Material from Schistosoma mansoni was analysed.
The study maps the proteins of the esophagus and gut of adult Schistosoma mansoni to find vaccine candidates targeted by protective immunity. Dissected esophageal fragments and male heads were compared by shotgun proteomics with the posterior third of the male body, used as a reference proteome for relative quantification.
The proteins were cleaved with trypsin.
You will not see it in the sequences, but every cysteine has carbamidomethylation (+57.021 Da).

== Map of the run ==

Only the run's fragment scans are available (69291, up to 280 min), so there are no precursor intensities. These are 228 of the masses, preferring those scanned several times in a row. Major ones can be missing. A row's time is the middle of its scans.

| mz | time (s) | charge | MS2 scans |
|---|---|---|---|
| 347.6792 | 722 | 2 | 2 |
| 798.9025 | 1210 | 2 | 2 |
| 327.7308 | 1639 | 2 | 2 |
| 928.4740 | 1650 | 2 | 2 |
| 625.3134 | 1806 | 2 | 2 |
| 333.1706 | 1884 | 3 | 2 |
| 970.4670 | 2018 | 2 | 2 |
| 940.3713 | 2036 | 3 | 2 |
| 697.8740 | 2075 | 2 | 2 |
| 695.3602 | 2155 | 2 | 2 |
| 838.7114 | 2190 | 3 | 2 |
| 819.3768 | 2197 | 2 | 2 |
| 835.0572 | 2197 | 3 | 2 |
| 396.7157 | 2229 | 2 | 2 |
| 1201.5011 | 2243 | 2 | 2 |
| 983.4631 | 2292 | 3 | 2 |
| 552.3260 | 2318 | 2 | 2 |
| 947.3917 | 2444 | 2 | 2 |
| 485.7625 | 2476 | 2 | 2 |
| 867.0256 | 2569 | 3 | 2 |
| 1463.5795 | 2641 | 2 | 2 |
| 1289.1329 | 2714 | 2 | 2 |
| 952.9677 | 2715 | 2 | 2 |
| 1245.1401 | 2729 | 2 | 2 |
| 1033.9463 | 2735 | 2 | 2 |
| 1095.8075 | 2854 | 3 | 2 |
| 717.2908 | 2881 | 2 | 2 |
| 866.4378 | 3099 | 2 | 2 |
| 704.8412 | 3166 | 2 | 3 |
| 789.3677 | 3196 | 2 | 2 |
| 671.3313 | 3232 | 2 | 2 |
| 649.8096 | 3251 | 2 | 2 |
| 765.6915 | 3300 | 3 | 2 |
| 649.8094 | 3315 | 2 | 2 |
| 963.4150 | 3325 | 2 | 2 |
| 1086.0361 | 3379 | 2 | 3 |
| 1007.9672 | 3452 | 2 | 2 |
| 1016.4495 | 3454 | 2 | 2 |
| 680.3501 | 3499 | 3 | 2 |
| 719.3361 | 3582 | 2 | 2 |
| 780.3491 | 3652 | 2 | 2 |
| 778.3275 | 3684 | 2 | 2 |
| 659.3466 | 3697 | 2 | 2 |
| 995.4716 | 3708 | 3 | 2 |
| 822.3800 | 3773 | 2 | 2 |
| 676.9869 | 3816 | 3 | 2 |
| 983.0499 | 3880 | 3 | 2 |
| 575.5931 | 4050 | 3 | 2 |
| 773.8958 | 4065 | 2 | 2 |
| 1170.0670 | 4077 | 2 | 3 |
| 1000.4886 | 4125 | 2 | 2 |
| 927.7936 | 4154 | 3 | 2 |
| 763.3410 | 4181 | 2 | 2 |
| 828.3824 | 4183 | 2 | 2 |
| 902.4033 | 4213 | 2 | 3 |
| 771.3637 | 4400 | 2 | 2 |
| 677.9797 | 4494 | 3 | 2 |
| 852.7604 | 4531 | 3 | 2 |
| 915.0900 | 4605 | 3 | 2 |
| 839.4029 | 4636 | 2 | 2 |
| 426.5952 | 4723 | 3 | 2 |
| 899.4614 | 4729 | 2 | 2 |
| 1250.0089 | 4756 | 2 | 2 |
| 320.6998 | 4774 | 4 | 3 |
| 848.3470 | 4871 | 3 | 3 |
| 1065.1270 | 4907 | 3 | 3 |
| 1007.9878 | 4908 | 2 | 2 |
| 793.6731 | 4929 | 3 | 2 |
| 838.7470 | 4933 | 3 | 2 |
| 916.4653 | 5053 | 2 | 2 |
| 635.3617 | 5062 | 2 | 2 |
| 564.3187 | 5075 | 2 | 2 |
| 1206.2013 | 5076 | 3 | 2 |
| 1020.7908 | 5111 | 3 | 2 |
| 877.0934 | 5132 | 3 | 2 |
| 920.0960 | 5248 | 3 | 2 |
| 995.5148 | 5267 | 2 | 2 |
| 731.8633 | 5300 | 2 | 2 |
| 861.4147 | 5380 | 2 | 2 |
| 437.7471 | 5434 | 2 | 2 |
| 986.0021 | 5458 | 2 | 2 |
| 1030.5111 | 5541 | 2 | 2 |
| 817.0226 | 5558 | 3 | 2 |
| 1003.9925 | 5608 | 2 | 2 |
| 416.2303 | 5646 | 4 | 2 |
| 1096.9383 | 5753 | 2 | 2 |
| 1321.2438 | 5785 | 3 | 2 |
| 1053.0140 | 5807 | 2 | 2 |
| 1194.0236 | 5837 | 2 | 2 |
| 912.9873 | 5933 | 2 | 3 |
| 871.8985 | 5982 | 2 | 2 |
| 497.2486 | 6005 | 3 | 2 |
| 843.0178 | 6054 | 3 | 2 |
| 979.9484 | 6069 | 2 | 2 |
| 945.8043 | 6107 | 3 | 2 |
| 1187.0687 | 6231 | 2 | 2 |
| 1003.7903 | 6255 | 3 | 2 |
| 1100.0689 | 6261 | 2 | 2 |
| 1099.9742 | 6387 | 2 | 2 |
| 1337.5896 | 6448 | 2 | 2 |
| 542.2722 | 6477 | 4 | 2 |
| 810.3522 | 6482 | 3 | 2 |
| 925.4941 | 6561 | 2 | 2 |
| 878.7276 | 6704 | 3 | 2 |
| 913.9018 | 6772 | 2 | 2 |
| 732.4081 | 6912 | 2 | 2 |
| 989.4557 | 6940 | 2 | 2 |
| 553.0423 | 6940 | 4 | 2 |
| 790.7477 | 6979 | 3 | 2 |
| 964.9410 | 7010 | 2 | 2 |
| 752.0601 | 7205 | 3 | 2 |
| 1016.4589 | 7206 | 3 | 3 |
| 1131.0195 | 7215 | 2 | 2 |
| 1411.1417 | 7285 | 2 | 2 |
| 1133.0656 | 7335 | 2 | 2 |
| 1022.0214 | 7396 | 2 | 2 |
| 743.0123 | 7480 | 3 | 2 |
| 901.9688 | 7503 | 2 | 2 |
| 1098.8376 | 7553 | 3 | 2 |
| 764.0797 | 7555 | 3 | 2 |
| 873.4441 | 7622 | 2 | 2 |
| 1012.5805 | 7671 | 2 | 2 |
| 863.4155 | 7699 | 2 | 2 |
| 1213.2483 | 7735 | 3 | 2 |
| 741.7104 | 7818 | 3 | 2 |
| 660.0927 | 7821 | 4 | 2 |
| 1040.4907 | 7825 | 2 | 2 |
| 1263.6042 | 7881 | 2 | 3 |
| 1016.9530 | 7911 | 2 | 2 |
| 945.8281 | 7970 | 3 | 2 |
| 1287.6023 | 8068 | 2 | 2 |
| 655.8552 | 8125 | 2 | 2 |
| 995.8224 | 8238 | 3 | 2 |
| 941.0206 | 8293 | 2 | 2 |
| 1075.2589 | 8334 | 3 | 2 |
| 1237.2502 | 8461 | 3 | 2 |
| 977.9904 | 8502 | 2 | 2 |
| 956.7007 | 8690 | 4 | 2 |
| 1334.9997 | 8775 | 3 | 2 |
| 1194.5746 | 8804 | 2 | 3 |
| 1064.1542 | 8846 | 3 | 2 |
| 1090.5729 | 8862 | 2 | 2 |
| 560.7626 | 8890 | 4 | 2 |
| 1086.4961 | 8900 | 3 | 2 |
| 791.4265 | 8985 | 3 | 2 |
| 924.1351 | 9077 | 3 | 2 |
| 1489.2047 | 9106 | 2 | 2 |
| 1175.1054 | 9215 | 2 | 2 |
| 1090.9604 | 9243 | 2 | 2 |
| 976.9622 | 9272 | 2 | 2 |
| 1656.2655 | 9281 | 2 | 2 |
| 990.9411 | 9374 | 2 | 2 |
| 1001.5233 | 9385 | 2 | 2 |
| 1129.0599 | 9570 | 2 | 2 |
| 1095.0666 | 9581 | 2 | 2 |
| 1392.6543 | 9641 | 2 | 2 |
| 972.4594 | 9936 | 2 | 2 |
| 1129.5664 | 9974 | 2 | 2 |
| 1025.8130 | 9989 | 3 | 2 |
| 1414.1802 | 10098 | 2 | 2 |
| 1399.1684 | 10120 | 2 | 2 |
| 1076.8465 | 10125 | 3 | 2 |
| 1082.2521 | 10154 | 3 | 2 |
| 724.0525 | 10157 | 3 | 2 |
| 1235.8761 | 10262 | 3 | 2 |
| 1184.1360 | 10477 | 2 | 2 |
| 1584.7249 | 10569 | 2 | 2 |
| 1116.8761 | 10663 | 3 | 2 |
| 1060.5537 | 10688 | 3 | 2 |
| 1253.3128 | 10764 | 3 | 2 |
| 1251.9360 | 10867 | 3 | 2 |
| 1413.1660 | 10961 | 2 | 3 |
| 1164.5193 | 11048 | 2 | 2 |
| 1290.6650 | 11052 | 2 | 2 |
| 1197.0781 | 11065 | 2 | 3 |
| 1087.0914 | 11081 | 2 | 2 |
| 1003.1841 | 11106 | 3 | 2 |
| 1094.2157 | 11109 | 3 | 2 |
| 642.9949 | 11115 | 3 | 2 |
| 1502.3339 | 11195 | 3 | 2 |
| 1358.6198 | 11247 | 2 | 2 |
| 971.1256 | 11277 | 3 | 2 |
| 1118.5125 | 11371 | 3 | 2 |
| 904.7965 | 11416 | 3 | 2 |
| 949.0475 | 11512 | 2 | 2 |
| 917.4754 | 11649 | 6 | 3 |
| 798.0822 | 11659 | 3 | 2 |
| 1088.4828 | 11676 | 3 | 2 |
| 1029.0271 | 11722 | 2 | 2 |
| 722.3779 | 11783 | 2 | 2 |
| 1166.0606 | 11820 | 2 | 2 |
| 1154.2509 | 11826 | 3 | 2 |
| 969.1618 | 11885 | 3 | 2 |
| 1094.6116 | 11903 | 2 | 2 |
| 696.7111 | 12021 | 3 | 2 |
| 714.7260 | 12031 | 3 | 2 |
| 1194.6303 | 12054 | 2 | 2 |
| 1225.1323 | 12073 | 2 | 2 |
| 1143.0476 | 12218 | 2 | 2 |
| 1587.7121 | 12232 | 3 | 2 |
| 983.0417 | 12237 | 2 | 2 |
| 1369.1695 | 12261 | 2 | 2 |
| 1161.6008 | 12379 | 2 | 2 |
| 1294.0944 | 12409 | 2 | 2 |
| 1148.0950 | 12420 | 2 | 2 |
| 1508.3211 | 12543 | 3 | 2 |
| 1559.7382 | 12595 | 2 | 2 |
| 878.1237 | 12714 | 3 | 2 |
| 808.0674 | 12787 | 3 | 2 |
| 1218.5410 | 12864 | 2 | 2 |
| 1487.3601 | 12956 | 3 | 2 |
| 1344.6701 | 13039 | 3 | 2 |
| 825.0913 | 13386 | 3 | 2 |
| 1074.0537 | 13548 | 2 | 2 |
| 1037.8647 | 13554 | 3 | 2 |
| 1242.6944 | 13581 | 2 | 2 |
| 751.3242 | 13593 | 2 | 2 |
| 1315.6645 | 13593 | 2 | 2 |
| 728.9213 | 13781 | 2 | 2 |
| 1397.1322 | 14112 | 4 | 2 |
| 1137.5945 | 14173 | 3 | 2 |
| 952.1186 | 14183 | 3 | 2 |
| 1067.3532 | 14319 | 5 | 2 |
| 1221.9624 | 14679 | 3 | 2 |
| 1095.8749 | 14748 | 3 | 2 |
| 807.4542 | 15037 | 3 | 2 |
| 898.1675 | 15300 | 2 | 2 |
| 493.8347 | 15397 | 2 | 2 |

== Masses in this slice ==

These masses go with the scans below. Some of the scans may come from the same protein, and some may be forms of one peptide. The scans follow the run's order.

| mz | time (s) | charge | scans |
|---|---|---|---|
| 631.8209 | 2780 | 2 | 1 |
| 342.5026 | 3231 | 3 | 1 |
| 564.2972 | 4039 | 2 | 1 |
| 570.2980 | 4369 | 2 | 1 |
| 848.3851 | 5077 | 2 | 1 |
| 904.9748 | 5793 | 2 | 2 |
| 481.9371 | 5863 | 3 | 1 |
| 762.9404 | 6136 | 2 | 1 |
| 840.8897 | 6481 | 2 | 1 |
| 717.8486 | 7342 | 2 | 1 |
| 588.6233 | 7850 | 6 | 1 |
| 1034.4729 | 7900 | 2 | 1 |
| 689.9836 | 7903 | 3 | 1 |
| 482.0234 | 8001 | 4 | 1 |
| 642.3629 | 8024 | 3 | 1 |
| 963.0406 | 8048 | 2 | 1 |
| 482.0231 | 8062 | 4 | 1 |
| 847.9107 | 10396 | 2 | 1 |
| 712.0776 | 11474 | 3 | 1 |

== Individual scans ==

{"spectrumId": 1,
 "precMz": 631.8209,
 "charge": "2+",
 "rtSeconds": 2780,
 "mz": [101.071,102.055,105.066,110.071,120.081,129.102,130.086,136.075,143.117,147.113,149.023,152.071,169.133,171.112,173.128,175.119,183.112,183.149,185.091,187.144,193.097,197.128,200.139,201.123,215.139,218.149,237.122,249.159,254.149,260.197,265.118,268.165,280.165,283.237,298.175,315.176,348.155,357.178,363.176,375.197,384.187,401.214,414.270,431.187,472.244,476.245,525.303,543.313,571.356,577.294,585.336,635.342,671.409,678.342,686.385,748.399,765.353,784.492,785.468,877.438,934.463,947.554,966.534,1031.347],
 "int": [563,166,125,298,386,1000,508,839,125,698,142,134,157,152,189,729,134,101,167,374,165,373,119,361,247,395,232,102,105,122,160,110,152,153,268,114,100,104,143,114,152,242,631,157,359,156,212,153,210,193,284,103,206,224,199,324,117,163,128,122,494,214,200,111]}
Peak labels:
  101.071 immonium Q
  102.055 immonium E
  136.075 immonium Y
  173.128 a(2)
  175.119 y(1)
  183.112 b(2)-H2O
  201.123 b(2)
  384.187 y(3)-NH3
  401.214 y(3)
  585.336 y(5)
  748.399 y(6)
  877.438 y(7)
  934.463 y(8)
Candidates, best first:
1. LSQGEYIAPER - 99%
Source protein: long-chain-fatty-acid--CoA ligase (A0A3Q0KRY0)
Looks chimeric with: LTTYLKEPVAK, 2+, precursor 631.87. Ions: y(1) 147.113, b(2) 215.139, y(2) 218.149, y(4) 414.270, y(5) 543.313, y(6) 671.409, y(7) 784.492, y(8) 947.554

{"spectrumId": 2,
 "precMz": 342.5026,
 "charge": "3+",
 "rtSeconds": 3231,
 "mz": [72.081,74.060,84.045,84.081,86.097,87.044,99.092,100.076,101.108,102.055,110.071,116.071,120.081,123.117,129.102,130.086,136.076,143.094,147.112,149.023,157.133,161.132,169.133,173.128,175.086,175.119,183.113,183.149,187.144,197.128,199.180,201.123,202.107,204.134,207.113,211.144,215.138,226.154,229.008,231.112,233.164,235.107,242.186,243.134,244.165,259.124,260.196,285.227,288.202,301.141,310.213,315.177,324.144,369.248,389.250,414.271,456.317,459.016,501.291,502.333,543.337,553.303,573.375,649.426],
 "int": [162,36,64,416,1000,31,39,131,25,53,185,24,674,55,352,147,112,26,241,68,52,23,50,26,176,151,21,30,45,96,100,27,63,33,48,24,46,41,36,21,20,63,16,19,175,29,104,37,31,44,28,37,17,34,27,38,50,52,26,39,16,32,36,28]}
Peak labels:
  74.060 y(1)²⁺
  84.045 immonium E-H2O
  84.081 immonium K-NH3
  101.108 immonium K
  102.055 immonium E
  120.081 immonium F
  129.102 y(1)-H2O
  130.086 y(1)-NH3
  147.112 y(1)
  226.154 y(2)-H2O
  235.107 a(2)
  244.165 y(2)
Candidates, best first:
1. DFKDEFPK - 75%
2. none of these - 25%
Source protein: Protein kinase (A0A3Q0KIA3), if the peptide is right

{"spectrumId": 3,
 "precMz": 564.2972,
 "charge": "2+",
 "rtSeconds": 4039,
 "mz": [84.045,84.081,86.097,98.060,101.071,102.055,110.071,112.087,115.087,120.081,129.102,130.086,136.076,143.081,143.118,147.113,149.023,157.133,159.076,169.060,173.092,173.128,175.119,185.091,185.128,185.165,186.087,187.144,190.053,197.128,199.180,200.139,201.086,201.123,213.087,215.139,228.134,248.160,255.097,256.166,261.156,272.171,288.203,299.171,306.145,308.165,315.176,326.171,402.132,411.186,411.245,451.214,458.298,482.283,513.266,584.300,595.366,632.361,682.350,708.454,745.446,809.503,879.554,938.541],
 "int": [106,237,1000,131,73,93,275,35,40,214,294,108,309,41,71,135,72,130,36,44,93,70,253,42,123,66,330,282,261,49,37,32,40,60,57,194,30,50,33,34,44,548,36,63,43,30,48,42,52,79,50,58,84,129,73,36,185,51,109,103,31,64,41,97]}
Peak labels:
  84.045 immonium E-H2O
  86.097 immonium L/I
  102.055 immonium E
  110.071 immonium H
  112.087 immonium R-NH3
  175.119 y(1)
  190.053 b(1)
  255.097 b(2)-CH4SO
  402.132 b(3)-H2O
  411.245 y(3)
  482.283 y(4)
  595.366 y(5)
  708.454 y(6)
  809.503 y(7)
  938.541 y(8)
Candidates, best first:
1. [Acetyl]-M[Oxidation]ETIIAHVR - 99%
Source protein: Protein kinase (A0A3Q0KIA3)

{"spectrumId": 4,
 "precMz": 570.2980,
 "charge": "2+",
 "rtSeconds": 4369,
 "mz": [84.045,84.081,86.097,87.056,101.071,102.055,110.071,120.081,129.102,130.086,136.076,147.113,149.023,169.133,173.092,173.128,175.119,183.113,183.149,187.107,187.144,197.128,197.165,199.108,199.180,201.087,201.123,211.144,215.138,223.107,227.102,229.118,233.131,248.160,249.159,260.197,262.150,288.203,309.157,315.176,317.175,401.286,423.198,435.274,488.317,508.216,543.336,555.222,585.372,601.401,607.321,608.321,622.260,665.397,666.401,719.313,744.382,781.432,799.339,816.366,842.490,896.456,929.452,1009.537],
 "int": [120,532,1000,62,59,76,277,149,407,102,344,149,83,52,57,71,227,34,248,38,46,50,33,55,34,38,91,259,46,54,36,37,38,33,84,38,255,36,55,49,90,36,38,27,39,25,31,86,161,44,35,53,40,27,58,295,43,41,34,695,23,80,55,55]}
Peak labels:
  86.097 immonium L/I
  87.056 immonium N
  175.119 y(1)
  183.149 a(2)
  211.144 b(2)
  262.150 y(2)
  309.157 int. PPN
  508.216 y(4)
  555.222 int. PPNMD
  622.260 y(5)
  719.313 y(6)
  799.339 y(7)-NH3
  816.366 y(7)
  929.452 y(8)
Candidates, best first:
1. LPIPPNMDSR - 99%
Source protein: Protein kinase (A0A3Q0KIA3)

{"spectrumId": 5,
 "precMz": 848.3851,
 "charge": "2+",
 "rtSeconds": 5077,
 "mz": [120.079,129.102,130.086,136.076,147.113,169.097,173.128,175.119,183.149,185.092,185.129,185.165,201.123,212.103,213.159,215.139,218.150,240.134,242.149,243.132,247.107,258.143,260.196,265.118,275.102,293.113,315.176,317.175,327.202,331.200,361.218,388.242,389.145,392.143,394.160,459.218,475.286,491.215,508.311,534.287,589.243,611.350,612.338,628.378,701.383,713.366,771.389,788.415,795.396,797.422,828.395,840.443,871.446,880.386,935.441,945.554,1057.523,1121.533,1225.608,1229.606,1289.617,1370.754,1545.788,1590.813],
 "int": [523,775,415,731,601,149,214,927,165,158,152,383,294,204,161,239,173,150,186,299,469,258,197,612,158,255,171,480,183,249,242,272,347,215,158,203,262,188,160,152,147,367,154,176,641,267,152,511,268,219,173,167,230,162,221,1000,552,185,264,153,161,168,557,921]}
Peak labels:
  129.102 y(1)-H2O
  130.086 y(1)-NH3
  136.076 immonium Y
  147.113 y(1)
  258.143 y(2)-NH3
  265.118 a(2)
  275.102 b(2)-H2O
  293.113 b(2)
  389.145 b(3)-H2O
  475.286 y(4)
  589.243 int. PAWM[Oxidation]S
  701.383 y(6)
  771.389 y(7)-NH3
  788.415 y(7)
  871.446 y(8)-CH4SO
  935.441 y(8)
  1121.533 y(9)
  1289.617 y(11)
Candidates, best first:
1. EYNPAWM[Oxidation]SPESLQK - 99%
Source protein: Protein kinase (A0A3Q0KIA3)

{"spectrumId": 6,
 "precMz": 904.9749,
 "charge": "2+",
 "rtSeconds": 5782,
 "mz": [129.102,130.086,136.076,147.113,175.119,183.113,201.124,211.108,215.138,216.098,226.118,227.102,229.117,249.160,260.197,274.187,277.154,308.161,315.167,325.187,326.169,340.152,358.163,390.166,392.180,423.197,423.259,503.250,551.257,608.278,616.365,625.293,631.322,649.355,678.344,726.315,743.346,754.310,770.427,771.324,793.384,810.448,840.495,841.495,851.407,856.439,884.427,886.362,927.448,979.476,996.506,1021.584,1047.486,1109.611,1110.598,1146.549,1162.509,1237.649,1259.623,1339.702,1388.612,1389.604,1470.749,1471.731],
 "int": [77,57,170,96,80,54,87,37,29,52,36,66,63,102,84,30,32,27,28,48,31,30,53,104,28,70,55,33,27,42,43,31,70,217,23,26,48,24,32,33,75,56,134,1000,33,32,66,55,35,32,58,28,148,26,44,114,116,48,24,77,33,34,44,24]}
Peak labels:
  129.102 y(1)-H2O
  130.086 y(1)-NH3
  147.113 y(1)
  201.124 a(2)
  211.108 b(2)-H2O
  229.117 b(2)
  260.197 y(2)
  340.152 b(3)-H2O
  358.163 b(3)
  616.365 y(6)
  810.448 y(8)
  979.476 y(10)-NH3
  996.506 y(10)
  1109.611 y(11)
  1237.649 y(13)
Candidates, best first:
1. EVELTGALADGHGAEVLK - 99%
Source protein: Protein kinase (A0A3Q0KIA3)
Looks chimeric with: YLGEGNHIYDPEYLK, 2+, precursor 905.94. Ions: b(2) 277.154, y(3) 423.259, y(5) 649.355, b(8) 884.427, y(7) 927.448, b(9) 1047.486, b(10) 1162.509, b(12) 1388.612

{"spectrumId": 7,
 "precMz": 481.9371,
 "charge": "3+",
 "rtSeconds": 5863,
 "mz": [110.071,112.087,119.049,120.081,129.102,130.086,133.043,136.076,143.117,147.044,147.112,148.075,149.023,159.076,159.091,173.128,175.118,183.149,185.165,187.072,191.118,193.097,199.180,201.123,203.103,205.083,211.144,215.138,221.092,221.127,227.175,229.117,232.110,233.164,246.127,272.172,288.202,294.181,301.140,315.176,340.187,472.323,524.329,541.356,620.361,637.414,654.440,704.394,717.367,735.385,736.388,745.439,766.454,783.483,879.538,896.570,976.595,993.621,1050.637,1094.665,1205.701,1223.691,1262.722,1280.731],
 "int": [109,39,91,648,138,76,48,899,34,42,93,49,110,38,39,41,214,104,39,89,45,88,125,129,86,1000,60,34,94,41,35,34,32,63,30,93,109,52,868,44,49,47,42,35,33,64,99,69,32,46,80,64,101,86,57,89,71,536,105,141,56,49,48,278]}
Peak labels:
  112.087 immonium R-NH3
  136.076 immonium Y
  175.118 y(1)
  193.097 a(2)
  221.092 b(2)
  272.172 y(2)
  340.187 int. PLE
  524.329 y(4)-NH3
  541.356 y(4)
  637.414 y(5)-NH3
  654.440 y(5)
  766.454 y(6)-NH3
  783.483 y(6)
  879.538 y(7)-NH3
  896.570 y(7)
  976.595 y(8)-NH3
  993.621 y(8)
  1094.665 y(9)
  1205.701 y(10)-H2O
  1262.722 y(11)-H2O
  1280.731 y(11)
Candidates, best first:
1. YGETPLELIRPR - 99%
Source protein: Protein kinase (A0A3Q0KIA3)

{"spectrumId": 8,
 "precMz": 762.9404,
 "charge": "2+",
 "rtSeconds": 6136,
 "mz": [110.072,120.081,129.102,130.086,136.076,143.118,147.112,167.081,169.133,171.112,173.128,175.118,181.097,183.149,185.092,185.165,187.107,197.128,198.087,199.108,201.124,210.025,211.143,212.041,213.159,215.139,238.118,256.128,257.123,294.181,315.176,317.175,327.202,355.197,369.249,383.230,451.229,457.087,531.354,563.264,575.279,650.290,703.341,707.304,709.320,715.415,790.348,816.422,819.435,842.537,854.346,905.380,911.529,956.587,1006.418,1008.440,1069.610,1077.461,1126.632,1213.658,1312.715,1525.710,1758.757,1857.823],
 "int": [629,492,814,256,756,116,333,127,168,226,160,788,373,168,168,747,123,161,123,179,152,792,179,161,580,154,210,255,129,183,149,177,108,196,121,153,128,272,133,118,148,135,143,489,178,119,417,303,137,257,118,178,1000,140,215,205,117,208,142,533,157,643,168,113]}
Peak labels:
  175.118 y(1)
  185.165 a(2)
  213.159 b(2)
  238.118 int. SAP-H2O
  256.128 int. SAP
  355.197 int. SAPV
  715.415 y(6)
  911.529 y(8)
  1069.610 y(10)
  1126.632 y(11)
  1213.658 y(12)
  1312.715 y(13)
Candidates, best first:
1. VIVSGSAPVANEILR - 99%
Source protein: long-chain-fatty-acid--CoA ligase (A0A3Q0KRY0)

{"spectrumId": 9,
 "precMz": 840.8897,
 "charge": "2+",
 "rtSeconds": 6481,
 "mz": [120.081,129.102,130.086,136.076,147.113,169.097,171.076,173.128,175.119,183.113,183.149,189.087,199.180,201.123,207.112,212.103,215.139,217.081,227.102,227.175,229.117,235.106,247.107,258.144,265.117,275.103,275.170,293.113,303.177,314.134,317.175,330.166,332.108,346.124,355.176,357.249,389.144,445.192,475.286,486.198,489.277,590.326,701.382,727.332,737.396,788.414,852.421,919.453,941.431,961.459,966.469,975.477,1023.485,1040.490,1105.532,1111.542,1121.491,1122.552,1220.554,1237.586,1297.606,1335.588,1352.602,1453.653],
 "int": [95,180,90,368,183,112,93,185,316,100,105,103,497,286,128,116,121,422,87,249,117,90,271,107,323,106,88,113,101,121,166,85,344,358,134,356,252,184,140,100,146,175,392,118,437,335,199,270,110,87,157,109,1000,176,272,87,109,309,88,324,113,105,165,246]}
Peak labels:
  129.102 y(1)-H2O
  130.086 y(1)-NH3
  136.076 immonium Y
  147.113 y(1)
  258.144 y(2)-NH3
  265.117 a(2)
  275.103 b(2)-H2O
  275.170 y(2)
  293.113 b(2)
  314.134 int. SPE
  330.166 int. ESL
  355.176 int. PAW
  389.144 b(3)-H2O
  475.286 y(4)
  486.198 b(4)-H2O
  701.382 y(6)
  788.414 y(7)
  919.453 y(8)
  1105.532 y(9)
Candidates, best first:
1. EYNPAWMSPESLQK as its M+1 isotope - 99%
Source protein: Protein kinase (A0A3Q0KIA3)

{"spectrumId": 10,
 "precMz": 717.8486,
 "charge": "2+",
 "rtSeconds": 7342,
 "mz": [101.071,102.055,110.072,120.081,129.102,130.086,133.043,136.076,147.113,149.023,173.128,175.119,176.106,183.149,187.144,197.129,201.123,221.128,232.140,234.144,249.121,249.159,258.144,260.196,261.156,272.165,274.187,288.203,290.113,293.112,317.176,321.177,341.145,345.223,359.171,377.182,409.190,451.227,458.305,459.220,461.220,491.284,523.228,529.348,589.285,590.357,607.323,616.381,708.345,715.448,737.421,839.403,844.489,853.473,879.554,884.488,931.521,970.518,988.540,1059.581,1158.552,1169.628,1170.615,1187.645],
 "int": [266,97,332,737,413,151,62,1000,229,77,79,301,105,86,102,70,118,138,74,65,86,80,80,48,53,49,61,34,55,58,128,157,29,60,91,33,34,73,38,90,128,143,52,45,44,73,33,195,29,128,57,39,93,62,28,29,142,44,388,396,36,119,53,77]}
Peak labels:
  102.055 immonium E
  120.081 immonium F
  129.102 y(1)-H2O
  130.086 y(1)-NH3
  136.076 immonium Y
  147.113 y(1)
  234.144 y(2)
  258.144 int. GIS
  290.113 b(3)-H2O
  321.177 y(3)
  409.190 int. NFF
  491.284 y(5)
  590.357 y(6)
  737.421 y(7)
  884.488 y(8)
Candidates, best first:
1. GSYENFFVGISSK - 99%
Source protein: long-chain-fatty-acid--CoA ligase (A0A3Q0KRY0)

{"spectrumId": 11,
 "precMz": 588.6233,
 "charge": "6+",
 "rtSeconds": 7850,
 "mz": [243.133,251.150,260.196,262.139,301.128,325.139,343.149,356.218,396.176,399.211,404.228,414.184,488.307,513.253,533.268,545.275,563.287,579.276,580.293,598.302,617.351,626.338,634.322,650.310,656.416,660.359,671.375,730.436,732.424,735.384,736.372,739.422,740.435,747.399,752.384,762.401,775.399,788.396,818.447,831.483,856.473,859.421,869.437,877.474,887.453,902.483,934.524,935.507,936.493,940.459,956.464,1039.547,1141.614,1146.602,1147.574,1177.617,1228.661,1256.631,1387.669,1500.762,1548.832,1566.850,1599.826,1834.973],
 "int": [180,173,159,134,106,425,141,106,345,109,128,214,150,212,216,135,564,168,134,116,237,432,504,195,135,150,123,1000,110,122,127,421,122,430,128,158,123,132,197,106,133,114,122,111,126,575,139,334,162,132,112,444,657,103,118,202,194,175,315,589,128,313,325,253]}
Peak labels:
  399.211 y(3)
  513.253 y(4)
  626.338 y(5)
  739.422 y(6)
  902.483 y(7)
  1039.547 y(8)
Candidates, best first:
1. INATNM[Oxidation]GDDTALHLAAAHGHFDVVHYLLNSHR - 60%
2. none of these - 40%
Source protein: Protein kinase (A0A3Q0KIA3), if the peptide is right

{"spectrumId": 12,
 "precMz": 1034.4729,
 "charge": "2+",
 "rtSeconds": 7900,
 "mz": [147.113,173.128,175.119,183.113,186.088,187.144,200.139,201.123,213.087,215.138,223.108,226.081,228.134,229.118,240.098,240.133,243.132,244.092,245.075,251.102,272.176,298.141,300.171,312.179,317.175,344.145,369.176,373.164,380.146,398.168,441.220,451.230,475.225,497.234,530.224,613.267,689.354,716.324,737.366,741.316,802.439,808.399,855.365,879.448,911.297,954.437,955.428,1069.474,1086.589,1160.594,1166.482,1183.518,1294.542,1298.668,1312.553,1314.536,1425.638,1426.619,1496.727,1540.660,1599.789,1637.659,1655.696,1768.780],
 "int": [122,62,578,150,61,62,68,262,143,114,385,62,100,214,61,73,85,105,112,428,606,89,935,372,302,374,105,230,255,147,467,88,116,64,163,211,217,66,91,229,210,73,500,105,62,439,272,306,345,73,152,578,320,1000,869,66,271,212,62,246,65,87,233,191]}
Peak labels:
  175.119 y(1)
  186.088 int. QG
  201.123 int. LD-CO
  215.138 int. IE-CO
  226.081 int. EN-H2O
  229.118 int. LD
  243.132 int. IE
  244.092 int. EN
  245.075 int. DE
  272.176 a(2)
  300.171 b(2)
  312.179 y(2)
  344.145 int. LDD
  441.220 y(3)
  530.224 int. WLDD
  613.267 y(5)
  741.316 y(6)
  855.365 y(7)
  954.437 y(8)
  1069.474 y(9)
  1166.482 y(10)-NH3
  1183.518 y(10)
  1294.542 y(11)-H2O
  1312.553 y(11)
  1425.638 y(12)
  1540.660 y(13)
  1637.659 y(14)-H2O
  1655.696 y(14)
  1768.780 y(15)
Candidates, best first:
1. LWLDDIENDVNQGDEHR - 99%
Source protein: Protein kinase (A0A3Q0KIA3)

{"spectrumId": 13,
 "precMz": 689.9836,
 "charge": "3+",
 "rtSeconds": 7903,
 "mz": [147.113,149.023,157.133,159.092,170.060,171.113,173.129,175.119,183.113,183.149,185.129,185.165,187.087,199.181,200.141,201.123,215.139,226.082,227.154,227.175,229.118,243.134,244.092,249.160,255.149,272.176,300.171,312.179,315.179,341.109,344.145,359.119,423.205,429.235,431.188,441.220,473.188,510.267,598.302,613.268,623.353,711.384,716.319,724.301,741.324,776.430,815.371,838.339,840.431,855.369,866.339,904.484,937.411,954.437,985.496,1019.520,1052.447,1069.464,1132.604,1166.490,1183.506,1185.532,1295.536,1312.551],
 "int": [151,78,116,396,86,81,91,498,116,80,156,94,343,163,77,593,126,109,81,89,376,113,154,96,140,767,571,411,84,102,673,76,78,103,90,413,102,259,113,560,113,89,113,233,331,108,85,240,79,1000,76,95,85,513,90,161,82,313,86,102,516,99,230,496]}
The same neutral mass as scan 12, at another charge and at about the same time. Shared peaks include that scan's y(3), y(5), y(6), y(7), y(8), y(9), y(10) and y(11).
Peak labels:
  159.092 immonium W
  175.119 y(1)
  201.123 int. LD-CO
  215.139 int. IE-CO
  226.082 int. EN-H2O
  229.118 int. LD
  243.134 int. IE
  244.092 int. EN
  272.176 a(2)
  300.171 b(2)
  312.179 y(2)
  341.109 int. END-H2O
  344.145 int. LDD
  359.119 int. END
  423.205 y(3)-H2O
  441.220 y(3)
  473.188 int. DDIE
  510.267 b(4)-H2O
  613.268 y(5)
  724.301 y(6)-NH3
  741.324 y(6)
  838.339 y(7)-NH3
  855.369 y(7)
  937.411 y(8)-NH3
  954.437 y(8)
  1052.447 y(9)-NH3
  1069.464 y(9)
  1166.490 y(10)-NH3
  1183.506 y(10)
  1312.551 y(11)
Candidates, best first:
1. LWLDDIENDVNQGDEHR - 99%
Source protein: Protein kinase (A0A3Q0KIA3)

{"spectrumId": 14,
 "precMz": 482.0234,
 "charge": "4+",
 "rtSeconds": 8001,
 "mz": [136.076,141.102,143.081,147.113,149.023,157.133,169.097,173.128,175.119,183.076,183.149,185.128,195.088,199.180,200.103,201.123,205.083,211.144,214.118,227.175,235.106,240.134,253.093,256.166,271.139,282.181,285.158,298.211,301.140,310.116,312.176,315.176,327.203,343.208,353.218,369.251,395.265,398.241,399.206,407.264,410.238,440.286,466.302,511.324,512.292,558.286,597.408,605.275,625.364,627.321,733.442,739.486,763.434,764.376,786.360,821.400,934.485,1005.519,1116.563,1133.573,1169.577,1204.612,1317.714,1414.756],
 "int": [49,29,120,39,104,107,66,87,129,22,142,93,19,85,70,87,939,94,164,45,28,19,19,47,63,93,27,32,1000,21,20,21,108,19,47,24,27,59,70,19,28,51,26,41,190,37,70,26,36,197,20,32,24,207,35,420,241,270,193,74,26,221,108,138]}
Peak labels:
  141.102 int. AP-CO
  143.081 b(2)
  157.133 int. AL-CO
  169.097 int. AP
  173.128 int. LS-CO
  175.119 y(1)
  183.149 int. PL-CO
  185.128 int. AL
  195.088 int. GH
  199.180 int. LI-CO
  200.103 int. AQ
  201.123 int. LS
  211.144 int. PL
  214.118 b(3)
  227.175 int. LI
  253.093 int. HD
  256.166 int. AAL
  271.139 int. AQA
  282.181 int. IAP
  298.211 int. ALI
  310.116 int. GHD
  312.176 y(2)
  327.203 b(4)
  353.218 int. APLA
  369.251 int. AALI
  395.265 int. LIAP
  399.206 y(3)
  410.238 int. PLAQ
  440.286 b(5)
  511.324 b(6)
  512.292 y(4)
  558.286 y(10)-H2O²⁺
  627.321 y(5)
  764.376 y(6)
  821.400 y(7)
  934.485 y(8)
  1005.519 y(9)
  1116.563 y(10)-NH3
  1133.573 y(10)
  1204.612 y(11)
  1317.714 y(12)
  1414.756 y(13)
Candidates, best first:
1. AAALIAPLAQALGHDLSHR - 99%
Source protein: Protein kinase (A0A3Q0KIA3)

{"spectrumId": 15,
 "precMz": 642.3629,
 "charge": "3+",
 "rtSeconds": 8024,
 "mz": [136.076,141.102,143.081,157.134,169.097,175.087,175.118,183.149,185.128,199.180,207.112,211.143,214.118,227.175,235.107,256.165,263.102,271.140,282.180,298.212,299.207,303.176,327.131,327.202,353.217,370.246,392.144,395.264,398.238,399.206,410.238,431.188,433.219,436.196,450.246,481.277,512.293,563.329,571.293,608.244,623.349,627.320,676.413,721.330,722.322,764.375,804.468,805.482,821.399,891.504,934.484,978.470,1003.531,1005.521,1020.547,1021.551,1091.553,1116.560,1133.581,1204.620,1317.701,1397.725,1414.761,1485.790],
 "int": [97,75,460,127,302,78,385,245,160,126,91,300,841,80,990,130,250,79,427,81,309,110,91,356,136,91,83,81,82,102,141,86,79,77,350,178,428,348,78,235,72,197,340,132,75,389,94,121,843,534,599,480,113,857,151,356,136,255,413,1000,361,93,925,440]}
The same neutral mass as scan 14, at another charge and at about the same time. Shared peaks include that scan's y(6), y(7), y(8), y(9), y(10), y(11), y(12) and y(13).
Peak labels:
  141.102 int. AP-CO
  143.081 b(2)
  157.134 int. AL-CO
  169.097 int. AP
  175.118 y(1)
  183.149 int. PL-CO
  185.128 int. AL
  199.180 int. LI-CO
  211.143 int. PL
  214.118 b(3)
  227.175 int. LI
  256.165 int. AAL
  271.140 int. AQA
  282.180 int. IAP
  298.212 int. ALI
  299.207 a(4)
  327.202 b(4)
  353.217 int. APLA
  395.264 int. LIAP
  399.206 y(3)
  410.238 int. PLAQ
  481.277 int. PLAQA
  512.293 y(4)
  627.320 y(5)
  764.375 y(6)
  821.399 y(7)
  934.484 y(8)
  1005.521 y(9)
  1116.560 y(10)-NH3
  1133.581 y(10)
  1204.620 y(11)
  1317.701 y(12)
  1397.725 y(13)-NH3
  1414.761 y(13)
  1485.790 y(14)
Candidates, best first:
1. AAALIAPLAQALGHDLSHR - 99%
Source protein: Protein kinase (A0A3Q0KIA3)

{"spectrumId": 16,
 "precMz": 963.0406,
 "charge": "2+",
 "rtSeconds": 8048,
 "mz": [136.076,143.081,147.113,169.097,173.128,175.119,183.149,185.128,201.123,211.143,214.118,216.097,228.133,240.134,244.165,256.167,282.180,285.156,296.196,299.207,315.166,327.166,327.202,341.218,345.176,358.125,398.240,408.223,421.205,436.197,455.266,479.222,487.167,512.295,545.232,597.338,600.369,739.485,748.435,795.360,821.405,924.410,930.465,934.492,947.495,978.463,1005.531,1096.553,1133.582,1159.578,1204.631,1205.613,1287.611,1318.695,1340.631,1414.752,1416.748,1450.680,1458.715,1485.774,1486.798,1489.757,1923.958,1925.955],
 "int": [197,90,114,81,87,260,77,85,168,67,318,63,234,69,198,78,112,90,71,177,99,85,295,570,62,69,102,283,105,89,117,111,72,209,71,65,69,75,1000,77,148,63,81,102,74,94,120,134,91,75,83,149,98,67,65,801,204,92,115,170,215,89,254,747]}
Same neutral mass as scan 15, at another charge and at about the same time. The peaks in common include scan 15's y(4), y(7), y(8), y(9), y(10), y(11), y(13) and y(14).
Peak labels:
  143.081 b(2)
  175.119 y(1)
  214.118 b(3)
  256.167 int. AAL
  282.180 int. IAP
  299.207 a(4)
  327.202 b(4)
  512.295 y(4)
  821.405 y(7)
  934.492 y(8)
  1005.531 y(9)
  1133.582 y(10)
  1204.631 y(11)
  1414.752 y(13)
  1485.774 y(14)
Candidates, best first:
1. AAALIAPLAQALGHDLSHR - 99%
Source protein: Protein kinase (A0A3Q0KIA3)

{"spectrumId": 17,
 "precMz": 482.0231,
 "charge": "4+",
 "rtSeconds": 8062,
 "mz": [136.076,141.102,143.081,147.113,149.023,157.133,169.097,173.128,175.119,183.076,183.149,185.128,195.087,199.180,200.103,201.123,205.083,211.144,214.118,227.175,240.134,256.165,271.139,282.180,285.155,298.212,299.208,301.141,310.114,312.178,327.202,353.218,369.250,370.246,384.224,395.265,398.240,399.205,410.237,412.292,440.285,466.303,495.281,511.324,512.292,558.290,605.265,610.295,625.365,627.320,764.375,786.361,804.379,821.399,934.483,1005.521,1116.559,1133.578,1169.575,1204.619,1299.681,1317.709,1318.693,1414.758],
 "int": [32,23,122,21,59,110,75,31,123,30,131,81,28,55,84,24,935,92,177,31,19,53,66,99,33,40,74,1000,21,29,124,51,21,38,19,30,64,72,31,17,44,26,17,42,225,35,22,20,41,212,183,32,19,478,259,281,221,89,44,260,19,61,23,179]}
Same precursor as scan 14. Recurring here: that scan's y(6), y(7), y(8), y(9), y(10), y(11), y(12) and y(13).
Peak labels:
  141.102 int. AP-CO
  143.081 b(2)
  157.133 int. AL-CO
  169.097 int. AP
  173.128 int. LS-CO
  175.119 y(1)
  183.149 int. PL-CO
  185.128 int. AL
  195.087 int. GH
  199.180 int. LI-CO
  200.103 int. AQ
  201.123 int. LS
  211.144 int. PL
  214.118 b(3)
  227.175 int. LI
  256.165 int. AAL
  271.139 int. AQA
  282.180 int. IAP
  298.212 int. ALI
  299.208 a(4)
  310.114 int. GHD
  312.178 y(2)
  327.202 b(4)
  353.218 int. APLA
  369.250 int. AALI
  384.224 int. LAQA
  395.265 int. LIAP
  399.205 y(3)
  410.237 int. PLAQ
  412.292 a(5)
  440.285 b(5)
  511.324 b(6)
  512.292 y(4)
  558.290 y(10)-H2O²⁺
  610.295 y(5)-NH3
  627.320 y(5)
  764.375 y(6)
  804.379 y(7)-NH3
  821.399 y(7)
  934.483 y(8)
  1005.521 y(9)
  1116.559 y(10)-NH3
  1133.578 y(10)
  1204.619 y(11)
  1299.681 y(12)-H2O
  1317.709 y(12)
  1414.758 y(13)
Candidates, best first:
1. AAALIAPLAQALGHDLSHR - 99%
Source protein: Protein kinase (A0A3Q0KIA3)

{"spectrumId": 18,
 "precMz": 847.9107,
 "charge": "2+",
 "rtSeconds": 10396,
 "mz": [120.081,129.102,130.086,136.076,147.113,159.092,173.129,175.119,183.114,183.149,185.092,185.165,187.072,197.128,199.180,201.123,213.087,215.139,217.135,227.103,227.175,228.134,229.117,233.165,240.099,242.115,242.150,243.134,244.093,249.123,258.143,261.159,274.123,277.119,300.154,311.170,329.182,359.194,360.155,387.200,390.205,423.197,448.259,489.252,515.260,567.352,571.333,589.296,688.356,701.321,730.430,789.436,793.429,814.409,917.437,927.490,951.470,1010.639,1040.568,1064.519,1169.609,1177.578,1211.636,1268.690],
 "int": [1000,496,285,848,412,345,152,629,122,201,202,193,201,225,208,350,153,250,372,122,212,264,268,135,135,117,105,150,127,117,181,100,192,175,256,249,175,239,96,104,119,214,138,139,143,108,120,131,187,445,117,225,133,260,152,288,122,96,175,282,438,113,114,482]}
Peak labels:
  120.081 immonium F
  129.102 y(1)-H2O
  130.086 y(1)-NH3
  147.113 y(1)
  217.135 a(2)
  448.259 y(4)
  489.252 b(4)
  789.436 y(7)
Candidates, best first:
1. MIPFDGMNPMIIGMK - 60%
2. none of these - 40%
Source protein: Protein kinase (A0A3Q0KIA3), if the peptide is right

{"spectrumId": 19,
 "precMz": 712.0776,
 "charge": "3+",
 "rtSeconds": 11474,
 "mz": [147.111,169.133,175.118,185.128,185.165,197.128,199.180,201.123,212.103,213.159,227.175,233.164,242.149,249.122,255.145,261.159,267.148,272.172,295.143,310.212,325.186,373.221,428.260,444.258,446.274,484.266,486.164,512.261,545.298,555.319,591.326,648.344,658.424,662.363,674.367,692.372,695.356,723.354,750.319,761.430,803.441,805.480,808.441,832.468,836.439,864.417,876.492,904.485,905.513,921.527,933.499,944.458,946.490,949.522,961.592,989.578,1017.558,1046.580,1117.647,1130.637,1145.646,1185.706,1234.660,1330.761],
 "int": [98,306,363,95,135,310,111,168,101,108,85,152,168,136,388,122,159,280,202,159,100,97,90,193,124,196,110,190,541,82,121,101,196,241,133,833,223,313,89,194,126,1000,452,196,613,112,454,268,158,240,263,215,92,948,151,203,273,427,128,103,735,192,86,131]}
Peak labels:
  169.133 int. PV-CO
  175.118 y(1)
  185.128 int. LA
  185.165 int. VL-CO
  197.128 int. PV
  199.180 int. IL-CO
  212.103 int. PN
  213.159 int. VL
  227.175 int. IL
  233.164 a(2)
  249.122 int. FT
  255.145 y(2)-NH3
  261.159 b(2)
  272.172 y(2)
  310.212 int. LPV
  325.186 int. PNI
  373.221 y(3)
  444.258 y(4)
  484.266 a(4)
  512.261 b(4)
  545.298 y(5)
  674.367 y(6)-H2O
  692.372 y(6)
  695.356 a(6)
  723.354 b(6)
  808.441 a(7)
  836.439 b(7)
  876.492 y(8)
  921.527 a(8)
  949.522 b(8)
  989.578 y(9)
  1046.580 b(9)
  1117.647 a(10)
  1145.646 b(10)
  1185.706 y(11)
Candidates, best first:
1. IFNHPNILPVLAIFTATPR - 99%
Source protein: Protein kinase (A0A3Q0KIA3)

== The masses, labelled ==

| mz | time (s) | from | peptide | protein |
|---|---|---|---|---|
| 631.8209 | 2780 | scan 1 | LSQGEYIAPER | long-chain-fatty-acid--CoA ligase (A0A3Q0KRY0) |
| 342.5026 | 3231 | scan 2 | DFKDEFPK (uncertain) | Protein kinase (A0A3Q0KIA3), if the peptide is right |
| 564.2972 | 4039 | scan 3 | [Acetyl]-M[Oxidation]ETIIAHVR | Protein kinase (A0A3Q0KIA3) |
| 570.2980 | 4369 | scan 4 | LPIPPNMDSR | Protein kinase (A0A3Q0KIA3) |
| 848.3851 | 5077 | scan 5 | EYNPAWM[Oxidation]SPESLQK | Protein kinase (A0A3Q0KIA3) |
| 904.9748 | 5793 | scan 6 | EVELTGALADGHGAEVLK | Protein kinase (A0A3Q0KIA3) |
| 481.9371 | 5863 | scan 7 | YGETPLELIRPR | Protein kinase (A0A3Q0KIA3) |
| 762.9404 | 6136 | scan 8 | VIVSGSAPVANEILR | long-chain-fatty-acid--CoA ligase (A0A3Q0KRY0) |
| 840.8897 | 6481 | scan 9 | EYNPAWMSPESLQK as its M+1 isotope | Protein kinase (A0A3Q0KIA3) |
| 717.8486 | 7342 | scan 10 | GSYENFFVGISSK | long-chain-fatty-acid--CoA ligase (A0A3Q0KRY0) |
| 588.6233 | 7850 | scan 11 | INATNM[Oxidation]GDDTALHLAAAHGHFDVVHYLLNSHR (uncertain) | Protein kinase (A0A3Q0KIA3), if the peptide is right |
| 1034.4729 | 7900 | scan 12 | LWLDDIENDVNQGDEHR | Protein kinase (A0A3Q0KIA3) |
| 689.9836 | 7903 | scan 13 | LWLDDIENDVNQGDEHR | Protein kinase (A0A3Q0KIA3) |
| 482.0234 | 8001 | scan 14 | AAALIAPLAQALGHDLSHR | Protein kinase (A0A3Q0KIA3) |
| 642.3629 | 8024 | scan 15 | AAALIAPLAQALGHDLSHR | Protein kinase (A0A3Q0KIA3) |
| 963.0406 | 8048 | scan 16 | AAALIAPLAQALGHDLSHR | Protein kinase (A0A3Q0KIA3) |
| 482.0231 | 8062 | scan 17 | AAALIAPLAQALGHDLSHR | Protein kinase (A0A3Q0KIA3) |
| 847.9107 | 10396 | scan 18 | MIPFDGMNPMIIGMK (uncertain) | Protein kinase (A0A3Q0KIA3), if the peptide is right |
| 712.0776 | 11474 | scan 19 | IFNHPNILPVLAIFTATPR | Protein kinase (A0A3Q0KIA3) |

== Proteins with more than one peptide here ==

- Scans 1, 8 and 10: 3 peptides of long-chain-fatty-acid--CoA ligase (A0A3Q0KRY0). These scans cover residues 118-130, 404-418 and 537-547 of its 699 residues.
- Scans 3, 4, 5, 6, 7, 9, 12, 13, 14, 15, 16, 17 and 19: 8 peptides of Protein kinase (A0A3Q0KIA3). These scans cover residues 1-9, 18-34, 133-163, 195-212, 247-265, 385-398 and 446-455 of its 491 residues. Scans 2, 11 and 18 may belong here too.